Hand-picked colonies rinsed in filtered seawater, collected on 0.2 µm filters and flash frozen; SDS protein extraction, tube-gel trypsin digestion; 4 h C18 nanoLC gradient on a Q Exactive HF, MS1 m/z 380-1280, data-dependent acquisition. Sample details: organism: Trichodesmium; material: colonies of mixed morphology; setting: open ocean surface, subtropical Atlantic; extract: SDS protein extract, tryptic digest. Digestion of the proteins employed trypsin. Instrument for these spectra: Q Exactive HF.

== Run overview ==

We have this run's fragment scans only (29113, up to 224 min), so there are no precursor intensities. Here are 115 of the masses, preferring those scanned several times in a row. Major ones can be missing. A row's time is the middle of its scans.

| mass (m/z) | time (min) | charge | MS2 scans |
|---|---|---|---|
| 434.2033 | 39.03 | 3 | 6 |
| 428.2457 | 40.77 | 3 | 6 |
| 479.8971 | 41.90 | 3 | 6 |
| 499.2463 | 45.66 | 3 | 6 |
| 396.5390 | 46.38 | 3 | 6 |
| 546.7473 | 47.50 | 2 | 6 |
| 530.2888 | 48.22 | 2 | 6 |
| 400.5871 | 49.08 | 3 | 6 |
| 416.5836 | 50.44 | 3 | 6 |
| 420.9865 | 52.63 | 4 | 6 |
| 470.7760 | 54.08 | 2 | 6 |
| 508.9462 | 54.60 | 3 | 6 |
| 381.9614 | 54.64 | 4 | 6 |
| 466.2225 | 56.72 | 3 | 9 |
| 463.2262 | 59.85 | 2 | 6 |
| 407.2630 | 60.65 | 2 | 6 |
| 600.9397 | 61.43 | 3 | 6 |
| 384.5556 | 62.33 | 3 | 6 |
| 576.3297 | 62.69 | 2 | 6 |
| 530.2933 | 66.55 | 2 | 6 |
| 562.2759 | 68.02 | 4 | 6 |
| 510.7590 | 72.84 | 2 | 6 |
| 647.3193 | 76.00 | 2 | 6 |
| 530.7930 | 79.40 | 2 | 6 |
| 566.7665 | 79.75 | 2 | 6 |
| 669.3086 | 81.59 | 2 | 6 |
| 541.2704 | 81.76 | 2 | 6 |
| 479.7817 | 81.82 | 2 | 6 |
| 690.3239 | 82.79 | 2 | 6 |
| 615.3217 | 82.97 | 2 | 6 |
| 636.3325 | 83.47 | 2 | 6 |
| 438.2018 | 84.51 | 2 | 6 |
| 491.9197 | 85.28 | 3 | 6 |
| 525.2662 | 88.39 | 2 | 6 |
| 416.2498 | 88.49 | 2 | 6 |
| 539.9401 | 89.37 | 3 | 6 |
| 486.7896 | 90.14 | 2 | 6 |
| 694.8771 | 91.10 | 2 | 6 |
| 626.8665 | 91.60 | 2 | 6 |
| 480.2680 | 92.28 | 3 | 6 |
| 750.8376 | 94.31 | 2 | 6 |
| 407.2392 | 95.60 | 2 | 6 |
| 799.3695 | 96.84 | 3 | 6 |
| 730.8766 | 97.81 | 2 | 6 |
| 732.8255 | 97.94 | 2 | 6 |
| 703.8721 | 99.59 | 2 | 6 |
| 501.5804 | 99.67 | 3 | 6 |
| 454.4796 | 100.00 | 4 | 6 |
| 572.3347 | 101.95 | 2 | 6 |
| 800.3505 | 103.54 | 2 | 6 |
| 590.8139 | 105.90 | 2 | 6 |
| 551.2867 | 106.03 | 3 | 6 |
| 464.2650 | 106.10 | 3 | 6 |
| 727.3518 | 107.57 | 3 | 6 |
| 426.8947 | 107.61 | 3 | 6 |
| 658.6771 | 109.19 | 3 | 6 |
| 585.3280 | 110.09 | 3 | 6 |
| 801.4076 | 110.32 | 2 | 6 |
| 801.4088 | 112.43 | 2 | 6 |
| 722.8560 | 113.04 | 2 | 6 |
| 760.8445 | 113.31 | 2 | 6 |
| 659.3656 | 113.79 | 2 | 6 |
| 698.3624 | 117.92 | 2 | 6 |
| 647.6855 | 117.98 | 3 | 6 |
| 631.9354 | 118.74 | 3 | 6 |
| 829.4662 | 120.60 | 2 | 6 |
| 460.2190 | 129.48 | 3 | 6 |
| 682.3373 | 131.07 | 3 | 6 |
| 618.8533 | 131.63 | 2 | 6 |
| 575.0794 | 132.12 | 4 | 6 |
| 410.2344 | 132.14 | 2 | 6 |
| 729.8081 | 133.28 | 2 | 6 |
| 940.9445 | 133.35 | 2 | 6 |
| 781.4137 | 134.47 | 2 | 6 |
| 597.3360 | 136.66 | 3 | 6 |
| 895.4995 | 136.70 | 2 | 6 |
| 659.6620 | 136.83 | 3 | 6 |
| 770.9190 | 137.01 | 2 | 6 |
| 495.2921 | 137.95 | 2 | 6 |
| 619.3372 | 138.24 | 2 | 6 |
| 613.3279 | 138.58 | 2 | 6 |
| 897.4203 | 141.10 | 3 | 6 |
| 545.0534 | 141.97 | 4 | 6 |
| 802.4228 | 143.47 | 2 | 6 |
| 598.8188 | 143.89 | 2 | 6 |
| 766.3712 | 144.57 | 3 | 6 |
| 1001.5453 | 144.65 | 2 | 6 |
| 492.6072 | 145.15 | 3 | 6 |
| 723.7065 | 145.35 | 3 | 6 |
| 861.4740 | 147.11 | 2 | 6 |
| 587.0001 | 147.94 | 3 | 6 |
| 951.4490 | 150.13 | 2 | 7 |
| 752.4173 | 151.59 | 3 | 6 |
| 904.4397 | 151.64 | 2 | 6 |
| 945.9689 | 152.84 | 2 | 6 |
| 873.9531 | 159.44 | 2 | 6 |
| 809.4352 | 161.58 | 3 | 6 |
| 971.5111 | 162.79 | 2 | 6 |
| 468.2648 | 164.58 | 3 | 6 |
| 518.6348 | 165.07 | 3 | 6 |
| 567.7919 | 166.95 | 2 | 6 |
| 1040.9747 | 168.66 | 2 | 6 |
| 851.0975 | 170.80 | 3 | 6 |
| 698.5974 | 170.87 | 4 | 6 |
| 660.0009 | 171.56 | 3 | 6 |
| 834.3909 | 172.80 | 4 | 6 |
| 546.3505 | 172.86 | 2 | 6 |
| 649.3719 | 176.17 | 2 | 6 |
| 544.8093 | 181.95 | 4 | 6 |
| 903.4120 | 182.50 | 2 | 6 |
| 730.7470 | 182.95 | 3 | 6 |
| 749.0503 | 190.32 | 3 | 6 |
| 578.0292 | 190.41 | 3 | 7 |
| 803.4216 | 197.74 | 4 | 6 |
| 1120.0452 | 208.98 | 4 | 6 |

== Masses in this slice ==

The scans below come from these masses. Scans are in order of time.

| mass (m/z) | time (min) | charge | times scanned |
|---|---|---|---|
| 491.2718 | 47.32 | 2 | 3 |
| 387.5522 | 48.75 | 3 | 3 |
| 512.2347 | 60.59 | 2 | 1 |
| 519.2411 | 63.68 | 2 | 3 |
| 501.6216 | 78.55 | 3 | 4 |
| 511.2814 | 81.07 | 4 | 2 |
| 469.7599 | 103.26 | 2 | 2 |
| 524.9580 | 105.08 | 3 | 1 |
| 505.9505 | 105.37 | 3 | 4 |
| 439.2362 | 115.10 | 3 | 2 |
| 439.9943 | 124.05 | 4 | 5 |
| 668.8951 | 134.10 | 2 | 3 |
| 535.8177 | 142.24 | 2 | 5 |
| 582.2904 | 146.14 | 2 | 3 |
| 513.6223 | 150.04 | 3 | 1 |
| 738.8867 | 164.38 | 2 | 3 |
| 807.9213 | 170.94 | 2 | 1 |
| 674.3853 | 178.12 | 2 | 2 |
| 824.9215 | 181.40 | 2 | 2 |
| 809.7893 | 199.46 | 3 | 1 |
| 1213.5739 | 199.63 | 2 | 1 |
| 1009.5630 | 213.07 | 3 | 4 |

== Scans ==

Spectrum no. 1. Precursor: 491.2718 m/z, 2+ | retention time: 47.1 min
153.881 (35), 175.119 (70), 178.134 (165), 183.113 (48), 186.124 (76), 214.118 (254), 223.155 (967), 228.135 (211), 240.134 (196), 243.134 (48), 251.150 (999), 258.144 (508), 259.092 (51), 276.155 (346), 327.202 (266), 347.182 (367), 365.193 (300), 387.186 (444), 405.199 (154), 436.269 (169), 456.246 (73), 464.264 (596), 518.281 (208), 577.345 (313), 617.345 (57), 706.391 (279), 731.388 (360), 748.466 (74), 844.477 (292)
Candidates, best first: {"HLNVIEEK": 0.99}
Matched peaks: 276.155 y2, 405.199 y3, 518.281 y4, 617.345 y5, 731.388 y6, 844.477 y7, 251.150 b2, 365.193 b3, 464.264 b4, 577.345 b5, 706.391 b6, 258.144 y2-H2O, 387.186 y3-H2O, 347.182 b3-H2O, 223.155 a2, 436.269 a4, 186.124 internal-NV-CO, 214.118 internal-NV, 228.135 internal-LN, 243.134 internal-IE, 259.092 internal-EE, 327.202 internal-LNV, 456.246 internal-NVIE

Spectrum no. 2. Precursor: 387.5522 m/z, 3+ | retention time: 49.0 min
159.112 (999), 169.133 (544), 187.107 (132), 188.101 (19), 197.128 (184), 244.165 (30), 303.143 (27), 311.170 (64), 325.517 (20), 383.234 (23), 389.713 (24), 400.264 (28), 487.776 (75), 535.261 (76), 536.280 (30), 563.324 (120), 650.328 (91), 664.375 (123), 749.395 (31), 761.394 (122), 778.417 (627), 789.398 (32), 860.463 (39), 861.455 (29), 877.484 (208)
Candidates, best first: {"SVPVNTYRPK": 0.99}
Matched peaks: 244.165 y2, 400.264 y3, 563.324 y4, 664.375 y5, 778.417 y6, 389.713 y6++, 877.484 y7, 487.776 y8++, 325.517 y8+++, 187.107 b2, 383.234 b4, 761.394 b7, 860.463 y7-NH3, 159.112 a2, 169.133 internal-VP-CO, 197.128 internal-VP, 311.170 internal-PVN, 535.261 internal-NTYR

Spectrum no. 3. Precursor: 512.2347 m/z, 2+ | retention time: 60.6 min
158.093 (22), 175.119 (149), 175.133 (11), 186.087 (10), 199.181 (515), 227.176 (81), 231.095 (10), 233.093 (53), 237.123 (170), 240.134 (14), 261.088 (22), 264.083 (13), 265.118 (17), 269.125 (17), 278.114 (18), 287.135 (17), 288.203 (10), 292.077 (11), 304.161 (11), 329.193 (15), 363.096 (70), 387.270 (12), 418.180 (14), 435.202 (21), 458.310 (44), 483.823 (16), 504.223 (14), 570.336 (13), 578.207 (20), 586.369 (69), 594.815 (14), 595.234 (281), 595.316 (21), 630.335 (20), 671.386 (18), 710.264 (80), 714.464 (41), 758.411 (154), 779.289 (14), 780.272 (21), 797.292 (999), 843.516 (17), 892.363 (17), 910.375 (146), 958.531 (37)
Candidates, best first: {"IISDC[+57.0215]MER": 0.99}
Matched peaks: 175.119 y1, 304.161 y2, 435.202 y3, 595.234 y4, 710.264 y5, 797.292 y6, 910.375 y7, 227.176 b2, 158.093 y1-NH3, 287.135 y2-NH3, 418.180 y3-NH3, 578.207 y4-NH3, 779.289 y6-H2O, 780.272 y6-NH3, 892.363 y7-H2O, 199.181 a2, 261.088 internal-ME, 264.083 internal-C[+57.0215]M-CO, 292.077 internal-C[+57.0215]M, 363.096 internal-SDC[+57.0215]

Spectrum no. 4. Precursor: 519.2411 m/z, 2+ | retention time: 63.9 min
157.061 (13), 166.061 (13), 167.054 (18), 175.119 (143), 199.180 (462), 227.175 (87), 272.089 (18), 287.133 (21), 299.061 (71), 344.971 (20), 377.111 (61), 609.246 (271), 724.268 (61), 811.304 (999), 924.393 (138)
Compared with scan 3, this peptide measures about 14.01 Da heavier. The peaks in common include scan 3's b2 and y1. Shifted by that mass: scan 3's y4 to 609.246, y5 to 724.268, y6 to 811.304, y7 to 924.393.
Candidates, best first: {"IISDC[+57.0215]ME[+14.0157]R": 0.80, "IISD[+14.0157]C[+57.0215]MER": 0.05}
Same sequence; the site is what is uncertain.
Matched peaks (top candidate): 175.119 y1, 609.246 y4, 724.268 y5, 811.304 y6, 924.393 y7, 227.175 b2, 199.180 a2

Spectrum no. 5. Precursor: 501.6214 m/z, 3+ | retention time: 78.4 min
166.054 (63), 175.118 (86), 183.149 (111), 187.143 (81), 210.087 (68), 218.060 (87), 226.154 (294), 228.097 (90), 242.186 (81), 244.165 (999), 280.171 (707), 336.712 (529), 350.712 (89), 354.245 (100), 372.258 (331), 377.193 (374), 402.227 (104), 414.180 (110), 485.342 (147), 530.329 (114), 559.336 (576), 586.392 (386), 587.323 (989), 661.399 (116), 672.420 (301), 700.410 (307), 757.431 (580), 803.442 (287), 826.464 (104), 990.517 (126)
Candidates, best first: {"YGRPLLGC[+57.0215]TIKPK": 0.99}
Matched peaks: 244.165 y2, 372.258 y3, 485.342 y4, 586.392 y5, 803.442 y7, 402.227 y7++, 377.193 b3, 587.323 b5, 700.410 b6, 350.712 b6++, 757.431 b7, 226.154 y2-H2O, 354.245 y3-H2O, 661.399 y12-H2O++, 559.336 a5, 672.420 a6, 218.060 internal-GC[+57.0215], 242.186 internal-IK

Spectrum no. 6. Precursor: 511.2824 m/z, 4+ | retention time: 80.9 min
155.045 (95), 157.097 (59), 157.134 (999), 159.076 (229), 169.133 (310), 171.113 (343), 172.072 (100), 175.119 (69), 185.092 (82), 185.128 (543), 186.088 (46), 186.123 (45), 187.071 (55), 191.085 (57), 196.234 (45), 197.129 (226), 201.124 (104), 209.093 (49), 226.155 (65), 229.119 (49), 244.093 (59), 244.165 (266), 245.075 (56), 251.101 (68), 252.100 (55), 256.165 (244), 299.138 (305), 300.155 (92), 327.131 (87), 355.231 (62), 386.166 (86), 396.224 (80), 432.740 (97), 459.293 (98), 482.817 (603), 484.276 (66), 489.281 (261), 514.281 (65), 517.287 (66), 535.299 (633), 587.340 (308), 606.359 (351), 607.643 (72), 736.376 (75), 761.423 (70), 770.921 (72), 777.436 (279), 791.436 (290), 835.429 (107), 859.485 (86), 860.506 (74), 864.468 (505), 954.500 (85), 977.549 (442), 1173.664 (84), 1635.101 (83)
Candidates, best first: {"AIAVEPSNSPVLSGGKPGPHK": 0.85}
Matched peaks: 535.299 y5, 777.436 y8, 864.468 y9, 432.740 y9++, 977.549 y10, 489.281 y10++, 1173.664 y12, 587.340 y12++, 185.128 b2, 256.165 b3, 355.231 b4, 484.276 b5, 770.921 y16-H2O++, 835.429 y17-H2O++, 157.134 a2, 157.097 internal-PS-CO, 169.133 internal-PV-CO, 171.113 internal-AV, 185.092 internal-PS, 186.123 internal-GK, 197.129 internal-PV, 201.124 internal-LS, 226.155 internal-KP, 229.119 internal-VE, 300.155 internal-AVE, 386.166 internal-PSNS

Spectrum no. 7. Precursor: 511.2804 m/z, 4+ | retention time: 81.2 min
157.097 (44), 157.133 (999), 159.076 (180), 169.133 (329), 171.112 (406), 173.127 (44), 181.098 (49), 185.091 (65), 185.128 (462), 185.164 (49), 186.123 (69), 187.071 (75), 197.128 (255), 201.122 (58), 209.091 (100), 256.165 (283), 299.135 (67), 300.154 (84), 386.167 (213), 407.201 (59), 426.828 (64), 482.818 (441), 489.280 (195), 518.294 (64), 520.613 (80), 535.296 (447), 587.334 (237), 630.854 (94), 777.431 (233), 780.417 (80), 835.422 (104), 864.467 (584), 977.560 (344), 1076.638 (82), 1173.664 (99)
The same precursor as scan 6 and at about the same time. The peaks in common include scan 6's b3, y5, y8, y9, y10, y10++, y12 and y12++.
Candidates, best first: {"AIAVEPSNSPVLSGGKPGPHK": 0.90}
Matched peaks: 535.296 y5, 777.431 y8, 864.467 y9, 977.560 y10, 489.280 y10++, 1173.664 y12, 587.334 y12++, 630.854 y13++, 185.128 b2, 256.165 b3, 835.422 y17-H2O++, 157.133 a2, 157.097 internal-PS-CO, 169.133 internal-PV-CO, 171.112 internal-AV, 173.127 internal-LS-CO, 185.091 internal-PS, 186.123 internal-GK, 197.128 internal-PV, 201.122 internal-LS, 299.135 internal-PSN, 300.154 internal-AVE, 386.167 internal-PSNS

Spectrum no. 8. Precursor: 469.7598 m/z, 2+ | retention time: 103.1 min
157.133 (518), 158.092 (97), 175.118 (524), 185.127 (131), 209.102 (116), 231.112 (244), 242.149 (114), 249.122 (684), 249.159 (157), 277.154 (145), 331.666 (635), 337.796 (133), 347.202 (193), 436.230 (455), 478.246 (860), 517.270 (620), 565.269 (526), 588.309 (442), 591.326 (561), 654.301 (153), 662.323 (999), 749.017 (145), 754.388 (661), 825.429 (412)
Candidates, best first: {"LAYLMATR": 0.99}
Matched peaks: 175.118 y1, 347.202 y3, 478.246 y4, 591.326 y5, 754.388 y6, 825.429 y7, 185.127 b2, 158.092 y1-NH3, 231.112 y4-NH3++, 157.133 a2, 249.159 internal-YL-CO, 277.154 internal-YL

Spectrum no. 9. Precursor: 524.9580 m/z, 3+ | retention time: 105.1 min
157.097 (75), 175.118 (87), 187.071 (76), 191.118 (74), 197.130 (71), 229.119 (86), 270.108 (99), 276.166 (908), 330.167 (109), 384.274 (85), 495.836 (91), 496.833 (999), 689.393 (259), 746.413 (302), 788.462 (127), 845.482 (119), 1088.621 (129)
Candidates, best first: {"VGETVELVGIK[+57.0215]DTR": 0.20, "[+57.0215]-VGETVELVGIKDTR": 0.10}
Same sequence; the site is what is uncertain.
Matched peaks (top candidate): 175.118 y1, 276.166 y2, 689.393 y5, 746.413 y6, 845.482 y7, 157.097 b2, 187.071 internal-GE, 229.119 internal-VE, 330.167 internal-ETV

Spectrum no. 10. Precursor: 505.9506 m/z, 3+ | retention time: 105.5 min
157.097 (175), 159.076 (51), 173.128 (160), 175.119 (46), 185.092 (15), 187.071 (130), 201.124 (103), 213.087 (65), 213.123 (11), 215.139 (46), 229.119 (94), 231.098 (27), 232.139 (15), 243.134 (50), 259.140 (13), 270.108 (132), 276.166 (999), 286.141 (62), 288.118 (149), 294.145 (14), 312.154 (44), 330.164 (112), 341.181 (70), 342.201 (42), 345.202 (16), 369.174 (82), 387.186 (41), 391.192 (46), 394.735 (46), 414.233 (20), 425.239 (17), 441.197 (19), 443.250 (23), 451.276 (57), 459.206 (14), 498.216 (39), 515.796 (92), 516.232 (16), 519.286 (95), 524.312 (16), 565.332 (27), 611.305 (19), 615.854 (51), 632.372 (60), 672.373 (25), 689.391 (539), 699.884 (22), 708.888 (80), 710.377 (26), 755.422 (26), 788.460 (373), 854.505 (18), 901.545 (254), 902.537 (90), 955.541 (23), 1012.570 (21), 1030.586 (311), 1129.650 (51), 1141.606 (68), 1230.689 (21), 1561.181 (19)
Candidates, best first: {"VGETVELVGIKDTR": 0.99}
Matched peaks: 175.119 y1, 276.166 y2, 391.192 y3, 519.286 y4, 632.372 y5, 689.391 y6, 345.202 y6++, 788.460 y7, 394.735 y7++, 901.545 y8, 451.276 y8++, 1030.586 y9, 515.796 y9++, 1129.650 y10, 565.332 y10++, 1230.689 y11, 615.854 y11++, 708.888 y13++, 157.097 b2, 286.141 b3, 387.186 b4, 259.140 y2-NH3, 672.373 y6-NH3, 1012.570 y9-H2O, 699.884 y13-H2O++, 369.174 b4-H2O, 710.377 b7-H2O, 159.076 internal-GE-CO, 173.128 internal-TV-CO, 187.071 internal-GE, 201.124 internal-TV, 213.087 internal-ET-H2O, 215.139 internal-EL-CO, 229.119 internal-VE, 231.098 internal-ET, 243.134 internal-EL, 270.108 internal-GET-H2O, 288.118 internal-GET, 312.154 internal-ETV-H2O, 330.164 internal-ETV, 342.201 internal-VEL, 414.233 internal-GIKD, 443.250 internal-TVEL, 459.206 internal-ETVE

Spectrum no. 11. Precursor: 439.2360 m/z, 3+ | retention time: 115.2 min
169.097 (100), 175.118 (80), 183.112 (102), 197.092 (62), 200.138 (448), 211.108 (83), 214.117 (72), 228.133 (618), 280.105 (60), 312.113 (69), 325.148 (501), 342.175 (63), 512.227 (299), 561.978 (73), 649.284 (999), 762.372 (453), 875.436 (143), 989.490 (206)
Candidates, best first: {"VNLNLIHC[+71.0371]YR": 0.75}
Matched peaks: 175.118 y1, 512.227 y3, 649.284 y4, 325.148 y4++, 762.372 y5, 989.490 y7, 214.117 b2, 197.092 b2-NH3, 200.138 internal-NL-CO, 228.133 internal-NL, 312.113 internal-HC[+71.0371], 342.175 internal-NLN

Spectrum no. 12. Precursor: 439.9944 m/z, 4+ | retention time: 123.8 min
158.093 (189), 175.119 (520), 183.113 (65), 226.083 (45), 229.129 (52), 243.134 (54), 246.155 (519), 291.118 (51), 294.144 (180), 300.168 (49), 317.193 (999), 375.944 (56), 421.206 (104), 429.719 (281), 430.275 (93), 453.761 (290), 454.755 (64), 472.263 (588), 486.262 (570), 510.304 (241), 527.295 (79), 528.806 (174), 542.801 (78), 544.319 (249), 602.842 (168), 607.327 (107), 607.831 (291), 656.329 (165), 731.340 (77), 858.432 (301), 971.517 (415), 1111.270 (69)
Candidates, best first: {"KVDRETELIENLAAR": 0.99}
Matched peaks: 175.119 y1, 246.155 y2, 317.193 y3, 430.275 y4, 544.319 y5, 472.263 y12+++, 858.432 b7, 429.719 b7++, 971.517 b8, 486.262 b8++, 542.801 b9++, 607.327 b10++, 158.093 y1-NH3, 229.129 y2-NH3, 300.168 y3-NH3, 527.295 y5-NH3, 656.329 y6-NH3, 421.206 b7-NH3++, 243.134 internal-EL

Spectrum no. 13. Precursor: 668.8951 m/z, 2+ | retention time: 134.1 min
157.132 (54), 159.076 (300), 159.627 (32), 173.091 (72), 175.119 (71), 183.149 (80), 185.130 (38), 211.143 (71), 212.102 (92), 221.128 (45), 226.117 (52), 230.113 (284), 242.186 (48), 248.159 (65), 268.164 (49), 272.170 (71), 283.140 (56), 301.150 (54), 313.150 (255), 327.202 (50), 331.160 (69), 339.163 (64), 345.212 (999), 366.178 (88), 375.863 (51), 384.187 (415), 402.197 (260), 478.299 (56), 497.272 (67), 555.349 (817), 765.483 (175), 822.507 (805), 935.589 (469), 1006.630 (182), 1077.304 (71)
Candidates, best first: {"TGATAIGPIPLPTK": 0.99}
Matched peaks: 248.159 y2, 345.212 y3, 555.349 y5, 765.483 y7, 822.507 y8, 935.589 y9, 1006.630 y10, 159.076 b2, 230.113 b3, 331.160 b4, 402.197 b5, 327.202 y3-H2O, 212.102 b3-H2O, 313.150 b4-H2O, 384.187 b5-H2O, 497.272 b6-H2O, 157.132 internal-AI-CO, 173.091 internal-AT, 183.149 internal-PI-CO, 185.130 internal-AI, 211.143 internal-PI, 268.164 internal-IGP, 301.150 internal-GATA

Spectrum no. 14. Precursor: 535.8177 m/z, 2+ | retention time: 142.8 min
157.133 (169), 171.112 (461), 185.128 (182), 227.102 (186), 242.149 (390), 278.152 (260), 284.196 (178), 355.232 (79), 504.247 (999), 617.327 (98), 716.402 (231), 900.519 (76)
Candidates, best first: {"AVALVIPEMK": 0.99}
Matched peaks: 278.152 y2, 504.247 y4, 617.327 y5, 716.402 y6, 900.519 y8, 171.112 b2, 242.149 b3, 355.232 b4, 157.133 internal-AL-CO, 185.128 internal-AL, 227.102 internal-PE, 284.196 internal-VAL

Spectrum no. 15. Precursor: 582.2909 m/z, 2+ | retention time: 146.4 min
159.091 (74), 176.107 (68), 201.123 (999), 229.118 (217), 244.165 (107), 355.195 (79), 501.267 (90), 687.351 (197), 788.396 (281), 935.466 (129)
Candidates, best first: {"DIFTWEQPK": 0.95}
Matched peaks: 244.165 y2, 501.267 y4, 687.351 y5, 788.396 y6, 935.466 y7, 229.118 b2, 355.195 y3-NH3, 201.123 a2, 159.091 immonium W

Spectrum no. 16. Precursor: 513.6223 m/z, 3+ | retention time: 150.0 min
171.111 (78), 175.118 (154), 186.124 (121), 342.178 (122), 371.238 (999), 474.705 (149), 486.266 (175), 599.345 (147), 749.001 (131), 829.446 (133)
Candidates, best first: {"GLGANVIVTEVDPVR": 0.90}
Matched peaks: 175.118 y1, 371.238 y3, 186.124 y3++, 486.266 y4, 171.111 b2, 342.178 internal-GANV

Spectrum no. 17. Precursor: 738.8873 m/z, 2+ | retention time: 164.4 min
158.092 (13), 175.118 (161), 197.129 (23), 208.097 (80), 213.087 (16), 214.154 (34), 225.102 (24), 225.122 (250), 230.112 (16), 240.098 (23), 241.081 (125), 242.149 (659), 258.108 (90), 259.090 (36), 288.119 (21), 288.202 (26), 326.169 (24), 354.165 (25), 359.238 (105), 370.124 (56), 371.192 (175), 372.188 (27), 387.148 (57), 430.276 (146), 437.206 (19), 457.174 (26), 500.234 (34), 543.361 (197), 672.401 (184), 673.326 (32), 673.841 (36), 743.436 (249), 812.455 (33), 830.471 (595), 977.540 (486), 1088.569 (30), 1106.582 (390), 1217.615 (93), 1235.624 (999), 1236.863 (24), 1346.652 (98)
Candidates, best first: {"LQEEFSAELAALR": 0.99}
Matched peaks: 175.118 y1, 288.202 y2, 359.238 y3, 430.276 y4, 543.361 y5, 672.401 y6, 743.436 y7, 830.471 y8, 977.540 y9, 1106.582 y10, 1235.624 y11, 242.149 b2, 371.192 b3, 500.234 b4, 158.092 y1-NH3, 812.455 y8-H2O, 1088.569 y10-H2O, 1217.615 y11-H2O, 1346.652 y12-NH3, 225.122 b2-NH3, 354.165 b3-NH3, 214.154 a2, 230.112 internal-QE-CO, 240.098 internal-QE-H2O, 241.081 internal-EE-H2O, 258.108 internal-QE, 259.090 internal-EE, 288.119 internal-SAE, 387.148 internal-QEE

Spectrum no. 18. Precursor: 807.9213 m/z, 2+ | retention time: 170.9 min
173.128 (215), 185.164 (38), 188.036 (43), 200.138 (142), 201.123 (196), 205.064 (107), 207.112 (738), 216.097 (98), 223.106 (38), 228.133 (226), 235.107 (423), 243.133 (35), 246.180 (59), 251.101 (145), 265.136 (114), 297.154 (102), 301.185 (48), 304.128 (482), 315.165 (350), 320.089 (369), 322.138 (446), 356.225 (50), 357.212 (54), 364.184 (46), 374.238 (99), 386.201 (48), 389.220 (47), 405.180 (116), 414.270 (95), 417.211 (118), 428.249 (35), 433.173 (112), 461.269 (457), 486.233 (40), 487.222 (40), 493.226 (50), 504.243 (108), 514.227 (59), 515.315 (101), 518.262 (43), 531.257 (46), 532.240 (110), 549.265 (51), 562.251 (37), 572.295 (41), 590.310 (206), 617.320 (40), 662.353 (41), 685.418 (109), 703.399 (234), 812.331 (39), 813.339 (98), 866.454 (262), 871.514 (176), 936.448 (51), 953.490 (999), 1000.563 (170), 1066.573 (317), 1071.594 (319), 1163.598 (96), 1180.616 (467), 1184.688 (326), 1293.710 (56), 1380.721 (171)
Candidates, best first: {"AYSLNISYLESQVK": 0.99}
Matched peaks: 246.180 y2, 374.238 y3, 461.269 y4, 590.310 y5, 703.399 y6, 866.454 y7, 953.490 y8, 1066.573 y9, 1180.616 y10, 1293.710 y11, 1380.721 y12, 235.107 b2, 322.138 b3, 549.265 b5, 662.353 b6, 356.225 y3-H2O, 357.212 y3-NH3, 572.295 y5-H2O, 1163.598 y10-NH3, 304.128 b3-H2O, 417.211 b4-H2O, 531.257 b5-H2O, 532.240 b5-NH3, 207.112 a2, 173.128 internal-SL-CO, 200.138 internal-LN-CO, 201.123 internal-SL, 216.097 internal-SQ, 223.106 internal-YS-CO, 228.133 internal-LN, 243.133 internal-LE, 251.101 internal-YS, 297.154 internal-SLN-H2O, 315.165 internal-SLN, 364.184 internal-YSL, 428.249 internal-SLNI, 493.226 internal-SYLE

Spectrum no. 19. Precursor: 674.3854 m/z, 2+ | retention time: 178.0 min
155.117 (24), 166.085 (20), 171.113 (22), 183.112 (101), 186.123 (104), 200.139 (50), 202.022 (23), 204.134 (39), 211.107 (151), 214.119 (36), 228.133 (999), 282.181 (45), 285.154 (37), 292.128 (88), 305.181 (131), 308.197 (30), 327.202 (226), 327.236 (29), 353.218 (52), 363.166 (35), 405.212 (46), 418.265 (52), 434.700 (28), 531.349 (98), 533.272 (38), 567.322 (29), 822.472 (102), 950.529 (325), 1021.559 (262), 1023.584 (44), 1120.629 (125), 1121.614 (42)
Candidates, best first: {"LNVAGAYQLLTGK": 0.99}
Matched peaks: 204.134 y2, 305.181 y3, 418.265 y4, 531.349 y5, 822.472 y7, 950.529 y9, 1021.559 y10, 1120.629 y11, 228.133 b2, 327.202 b3, 186.123 y2-H2O, 211.107 b2-NH3, 200.139 a2, 171.113 internal-VA, 214.119 internal-NV, 285.154 internal-NVA, 292.128 internal-YQ, 363.166 internal-AYQ, 405.212 internal-YQL

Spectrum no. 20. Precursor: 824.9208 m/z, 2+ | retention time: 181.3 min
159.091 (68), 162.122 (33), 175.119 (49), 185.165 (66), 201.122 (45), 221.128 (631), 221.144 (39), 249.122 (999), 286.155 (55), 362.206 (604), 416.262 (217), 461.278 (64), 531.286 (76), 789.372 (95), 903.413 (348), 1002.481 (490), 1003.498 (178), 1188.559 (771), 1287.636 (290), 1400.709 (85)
Candidates, best first: {"TFLVWVNEEDQLR": 0.99}
Matched peaks: 175.119 y1, 416.262 y3, 531.286 y4, 789.372 y6, 903.413 y7, 1002.481 y8, 1188.559 y9, 1287.636 y10, 1400.709 y11, 249.122 b2, 362.206 b3, 461.278 b4, 221.128 a2, 286.155 internal-VW, 159.091 immonium W

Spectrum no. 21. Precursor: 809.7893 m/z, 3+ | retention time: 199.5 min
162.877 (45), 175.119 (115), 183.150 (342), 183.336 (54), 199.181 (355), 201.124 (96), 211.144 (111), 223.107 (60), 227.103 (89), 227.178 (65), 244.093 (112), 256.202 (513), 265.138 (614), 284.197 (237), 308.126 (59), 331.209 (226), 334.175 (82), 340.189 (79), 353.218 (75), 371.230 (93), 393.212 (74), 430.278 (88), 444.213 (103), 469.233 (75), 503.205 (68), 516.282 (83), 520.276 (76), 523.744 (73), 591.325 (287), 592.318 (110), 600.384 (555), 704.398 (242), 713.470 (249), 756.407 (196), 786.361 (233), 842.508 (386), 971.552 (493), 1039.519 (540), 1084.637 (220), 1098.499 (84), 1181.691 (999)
Candidates, best first: {"[+57.0215]-LVTYGIVAGDVTPIEEIGLVGVR": 0.70}
Matched peaks: 175.119 y1, 331.209 y3, 430.278 y4, 600.384 y6, 713.470 y7, 842.508 y8, 971.552 y9, 1084.637 y10, 1181.691 y11, 371.230 b3, 704.398 b6, 353.218 b3-H2O, 516.282 b4-H2O, 183.150 internal-PI-CO, 201.124 internal-VT, 211.144 internal-PI, 244.093 internal-AGD, 284.197 internal-IVA, 334.175 internal-YGI, 340.189 internal-PIE, 469.233 internal-PIEE

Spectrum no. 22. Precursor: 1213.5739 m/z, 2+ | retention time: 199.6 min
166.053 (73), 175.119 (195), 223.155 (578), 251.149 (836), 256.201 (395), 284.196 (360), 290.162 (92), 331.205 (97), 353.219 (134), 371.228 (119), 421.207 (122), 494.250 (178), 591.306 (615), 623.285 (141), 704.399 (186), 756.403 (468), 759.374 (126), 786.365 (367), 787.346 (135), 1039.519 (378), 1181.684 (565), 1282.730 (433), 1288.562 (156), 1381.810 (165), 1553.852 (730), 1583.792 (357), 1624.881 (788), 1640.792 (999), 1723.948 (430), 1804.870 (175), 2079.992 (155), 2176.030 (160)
Candidates, best first: {"HLGWEYPEFEVPPDALSHFR": 0.85}
Matched peaks: 175.119 y1, 1039.519 y9, 1640.792 y14, 2176.030 y18, 251.149 b2, 494.250 b4, 623.285 b5, 786.365 b6, 1288.562 b10, 290.162 b3-H2O, 223.155 a2

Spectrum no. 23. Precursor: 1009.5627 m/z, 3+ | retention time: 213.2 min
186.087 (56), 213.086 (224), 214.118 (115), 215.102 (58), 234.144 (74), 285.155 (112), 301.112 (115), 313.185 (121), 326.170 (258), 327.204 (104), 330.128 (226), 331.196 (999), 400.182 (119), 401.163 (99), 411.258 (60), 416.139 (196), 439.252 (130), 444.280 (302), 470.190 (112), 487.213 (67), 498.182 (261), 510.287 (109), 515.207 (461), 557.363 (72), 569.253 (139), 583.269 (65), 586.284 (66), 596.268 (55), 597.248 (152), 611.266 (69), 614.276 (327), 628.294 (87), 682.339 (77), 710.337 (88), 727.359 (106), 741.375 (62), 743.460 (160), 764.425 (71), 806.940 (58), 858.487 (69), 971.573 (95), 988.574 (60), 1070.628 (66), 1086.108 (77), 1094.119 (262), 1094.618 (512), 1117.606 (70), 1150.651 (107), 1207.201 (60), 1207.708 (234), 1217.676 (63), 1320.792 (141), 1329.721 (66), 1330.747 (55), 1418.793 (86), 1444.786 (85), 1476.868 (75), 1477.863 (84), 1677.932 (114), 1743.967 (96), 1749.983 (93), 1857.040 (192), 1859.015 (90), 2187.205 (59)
Candidates, best first: {"VDDANVIIPDILASNGVIHVIDSVIIPSK": 0.99}
Matched peaks: 234.144 y2, 331.196 y3, 444.280 y4, 557.363 y5, 743.460 y7, 858.487 y8, 971.573 y9, 1070.628 y10, 1207.708 y11, 1320.792 y12, 1476.868 y14, 1677.932 y16, 2187.205 y21, 1094.119 y21++, 1150.651 y22++, 1207.201 y23++, 215.102 b2, 330.128 b3, 401.163 b4, 515.207 b5, 614.276 b6, 727.359 b7, 313.185 y3-H2O, 498.182 b5-NH3, 596.268 b6-H2O, 597.248 b6-NH3, 710.337 b7-NH3, 487.213 a5, 586.284 a6, 186.087 internal-AN, 213.086 internal-PD, 214.118 internal-NV, 285.155 internal-ANV, 301.112 internal-DAN, 326.170 internal-IPD, 400.182 internal-DANV, 411.258 internal-IIPS, 416.139 internal-DDAN, 439.252 internal-IIPD, 510.287 internal-PDILA, 1094.618 y21++ isotope, 1477.863 y14 isotope

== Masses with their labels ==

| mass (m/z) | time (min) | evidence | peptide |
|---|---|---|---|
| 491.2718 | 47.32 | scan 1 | HLNVIEEK |
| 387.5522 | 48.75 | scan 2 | SVPVNTYRPK |
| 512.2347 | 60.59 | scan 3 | IISDC[+57.0215]MER |
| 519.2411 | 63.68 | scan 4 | IISDC[+57.0215]ME[+14.0157]R (site uncertain) |
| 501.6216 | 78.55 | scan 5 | YGRPLLGC[+57.0215]TIKPK |
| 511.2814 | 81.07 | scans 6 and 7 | AIAVEPSNSPVLSGGKPGPHK |
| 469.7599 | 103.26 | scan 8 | LAYLMATR |
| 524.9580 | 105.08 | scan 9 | VGETVELVGIK[+57.0215]DTR (only a guess) |
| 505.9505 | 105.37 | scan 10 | VGETVELVGIKDTR |
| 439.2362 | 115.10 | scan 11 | VNLNLIHC[+71.0371]YR (uncertain) |
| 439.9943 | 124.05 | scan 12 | KVDRETELIENLAAR |
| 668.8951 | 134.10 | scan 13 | TGATAIGPIPLPTK |
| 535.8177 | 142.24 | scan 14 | AVALVIPEMK |
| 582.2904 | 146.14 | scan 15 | DIFTWEQPK |
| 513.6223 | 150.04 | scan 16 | GLGANVIVTEVDPVR |
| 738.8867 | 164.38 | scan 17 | LQEEFSAELAALR |
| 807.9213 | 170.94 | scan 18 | AYSLNISYLESQVK |
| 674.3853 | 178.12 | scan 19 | LNVAGAYQLLTGK |
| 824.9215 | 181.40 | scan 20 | TFLVWVNEEDQLR |
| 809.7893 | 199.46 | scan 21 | [+57.0215]-LVTYGIVAGDVTPIEEIGLVGVR (uncertain) |
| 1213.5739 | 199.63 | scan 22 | HLGWEYPEFEVPPDALSHFR |
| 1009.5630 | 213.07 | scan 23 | VDDANVIIPDILASNGVIHVIDSVIIPSK |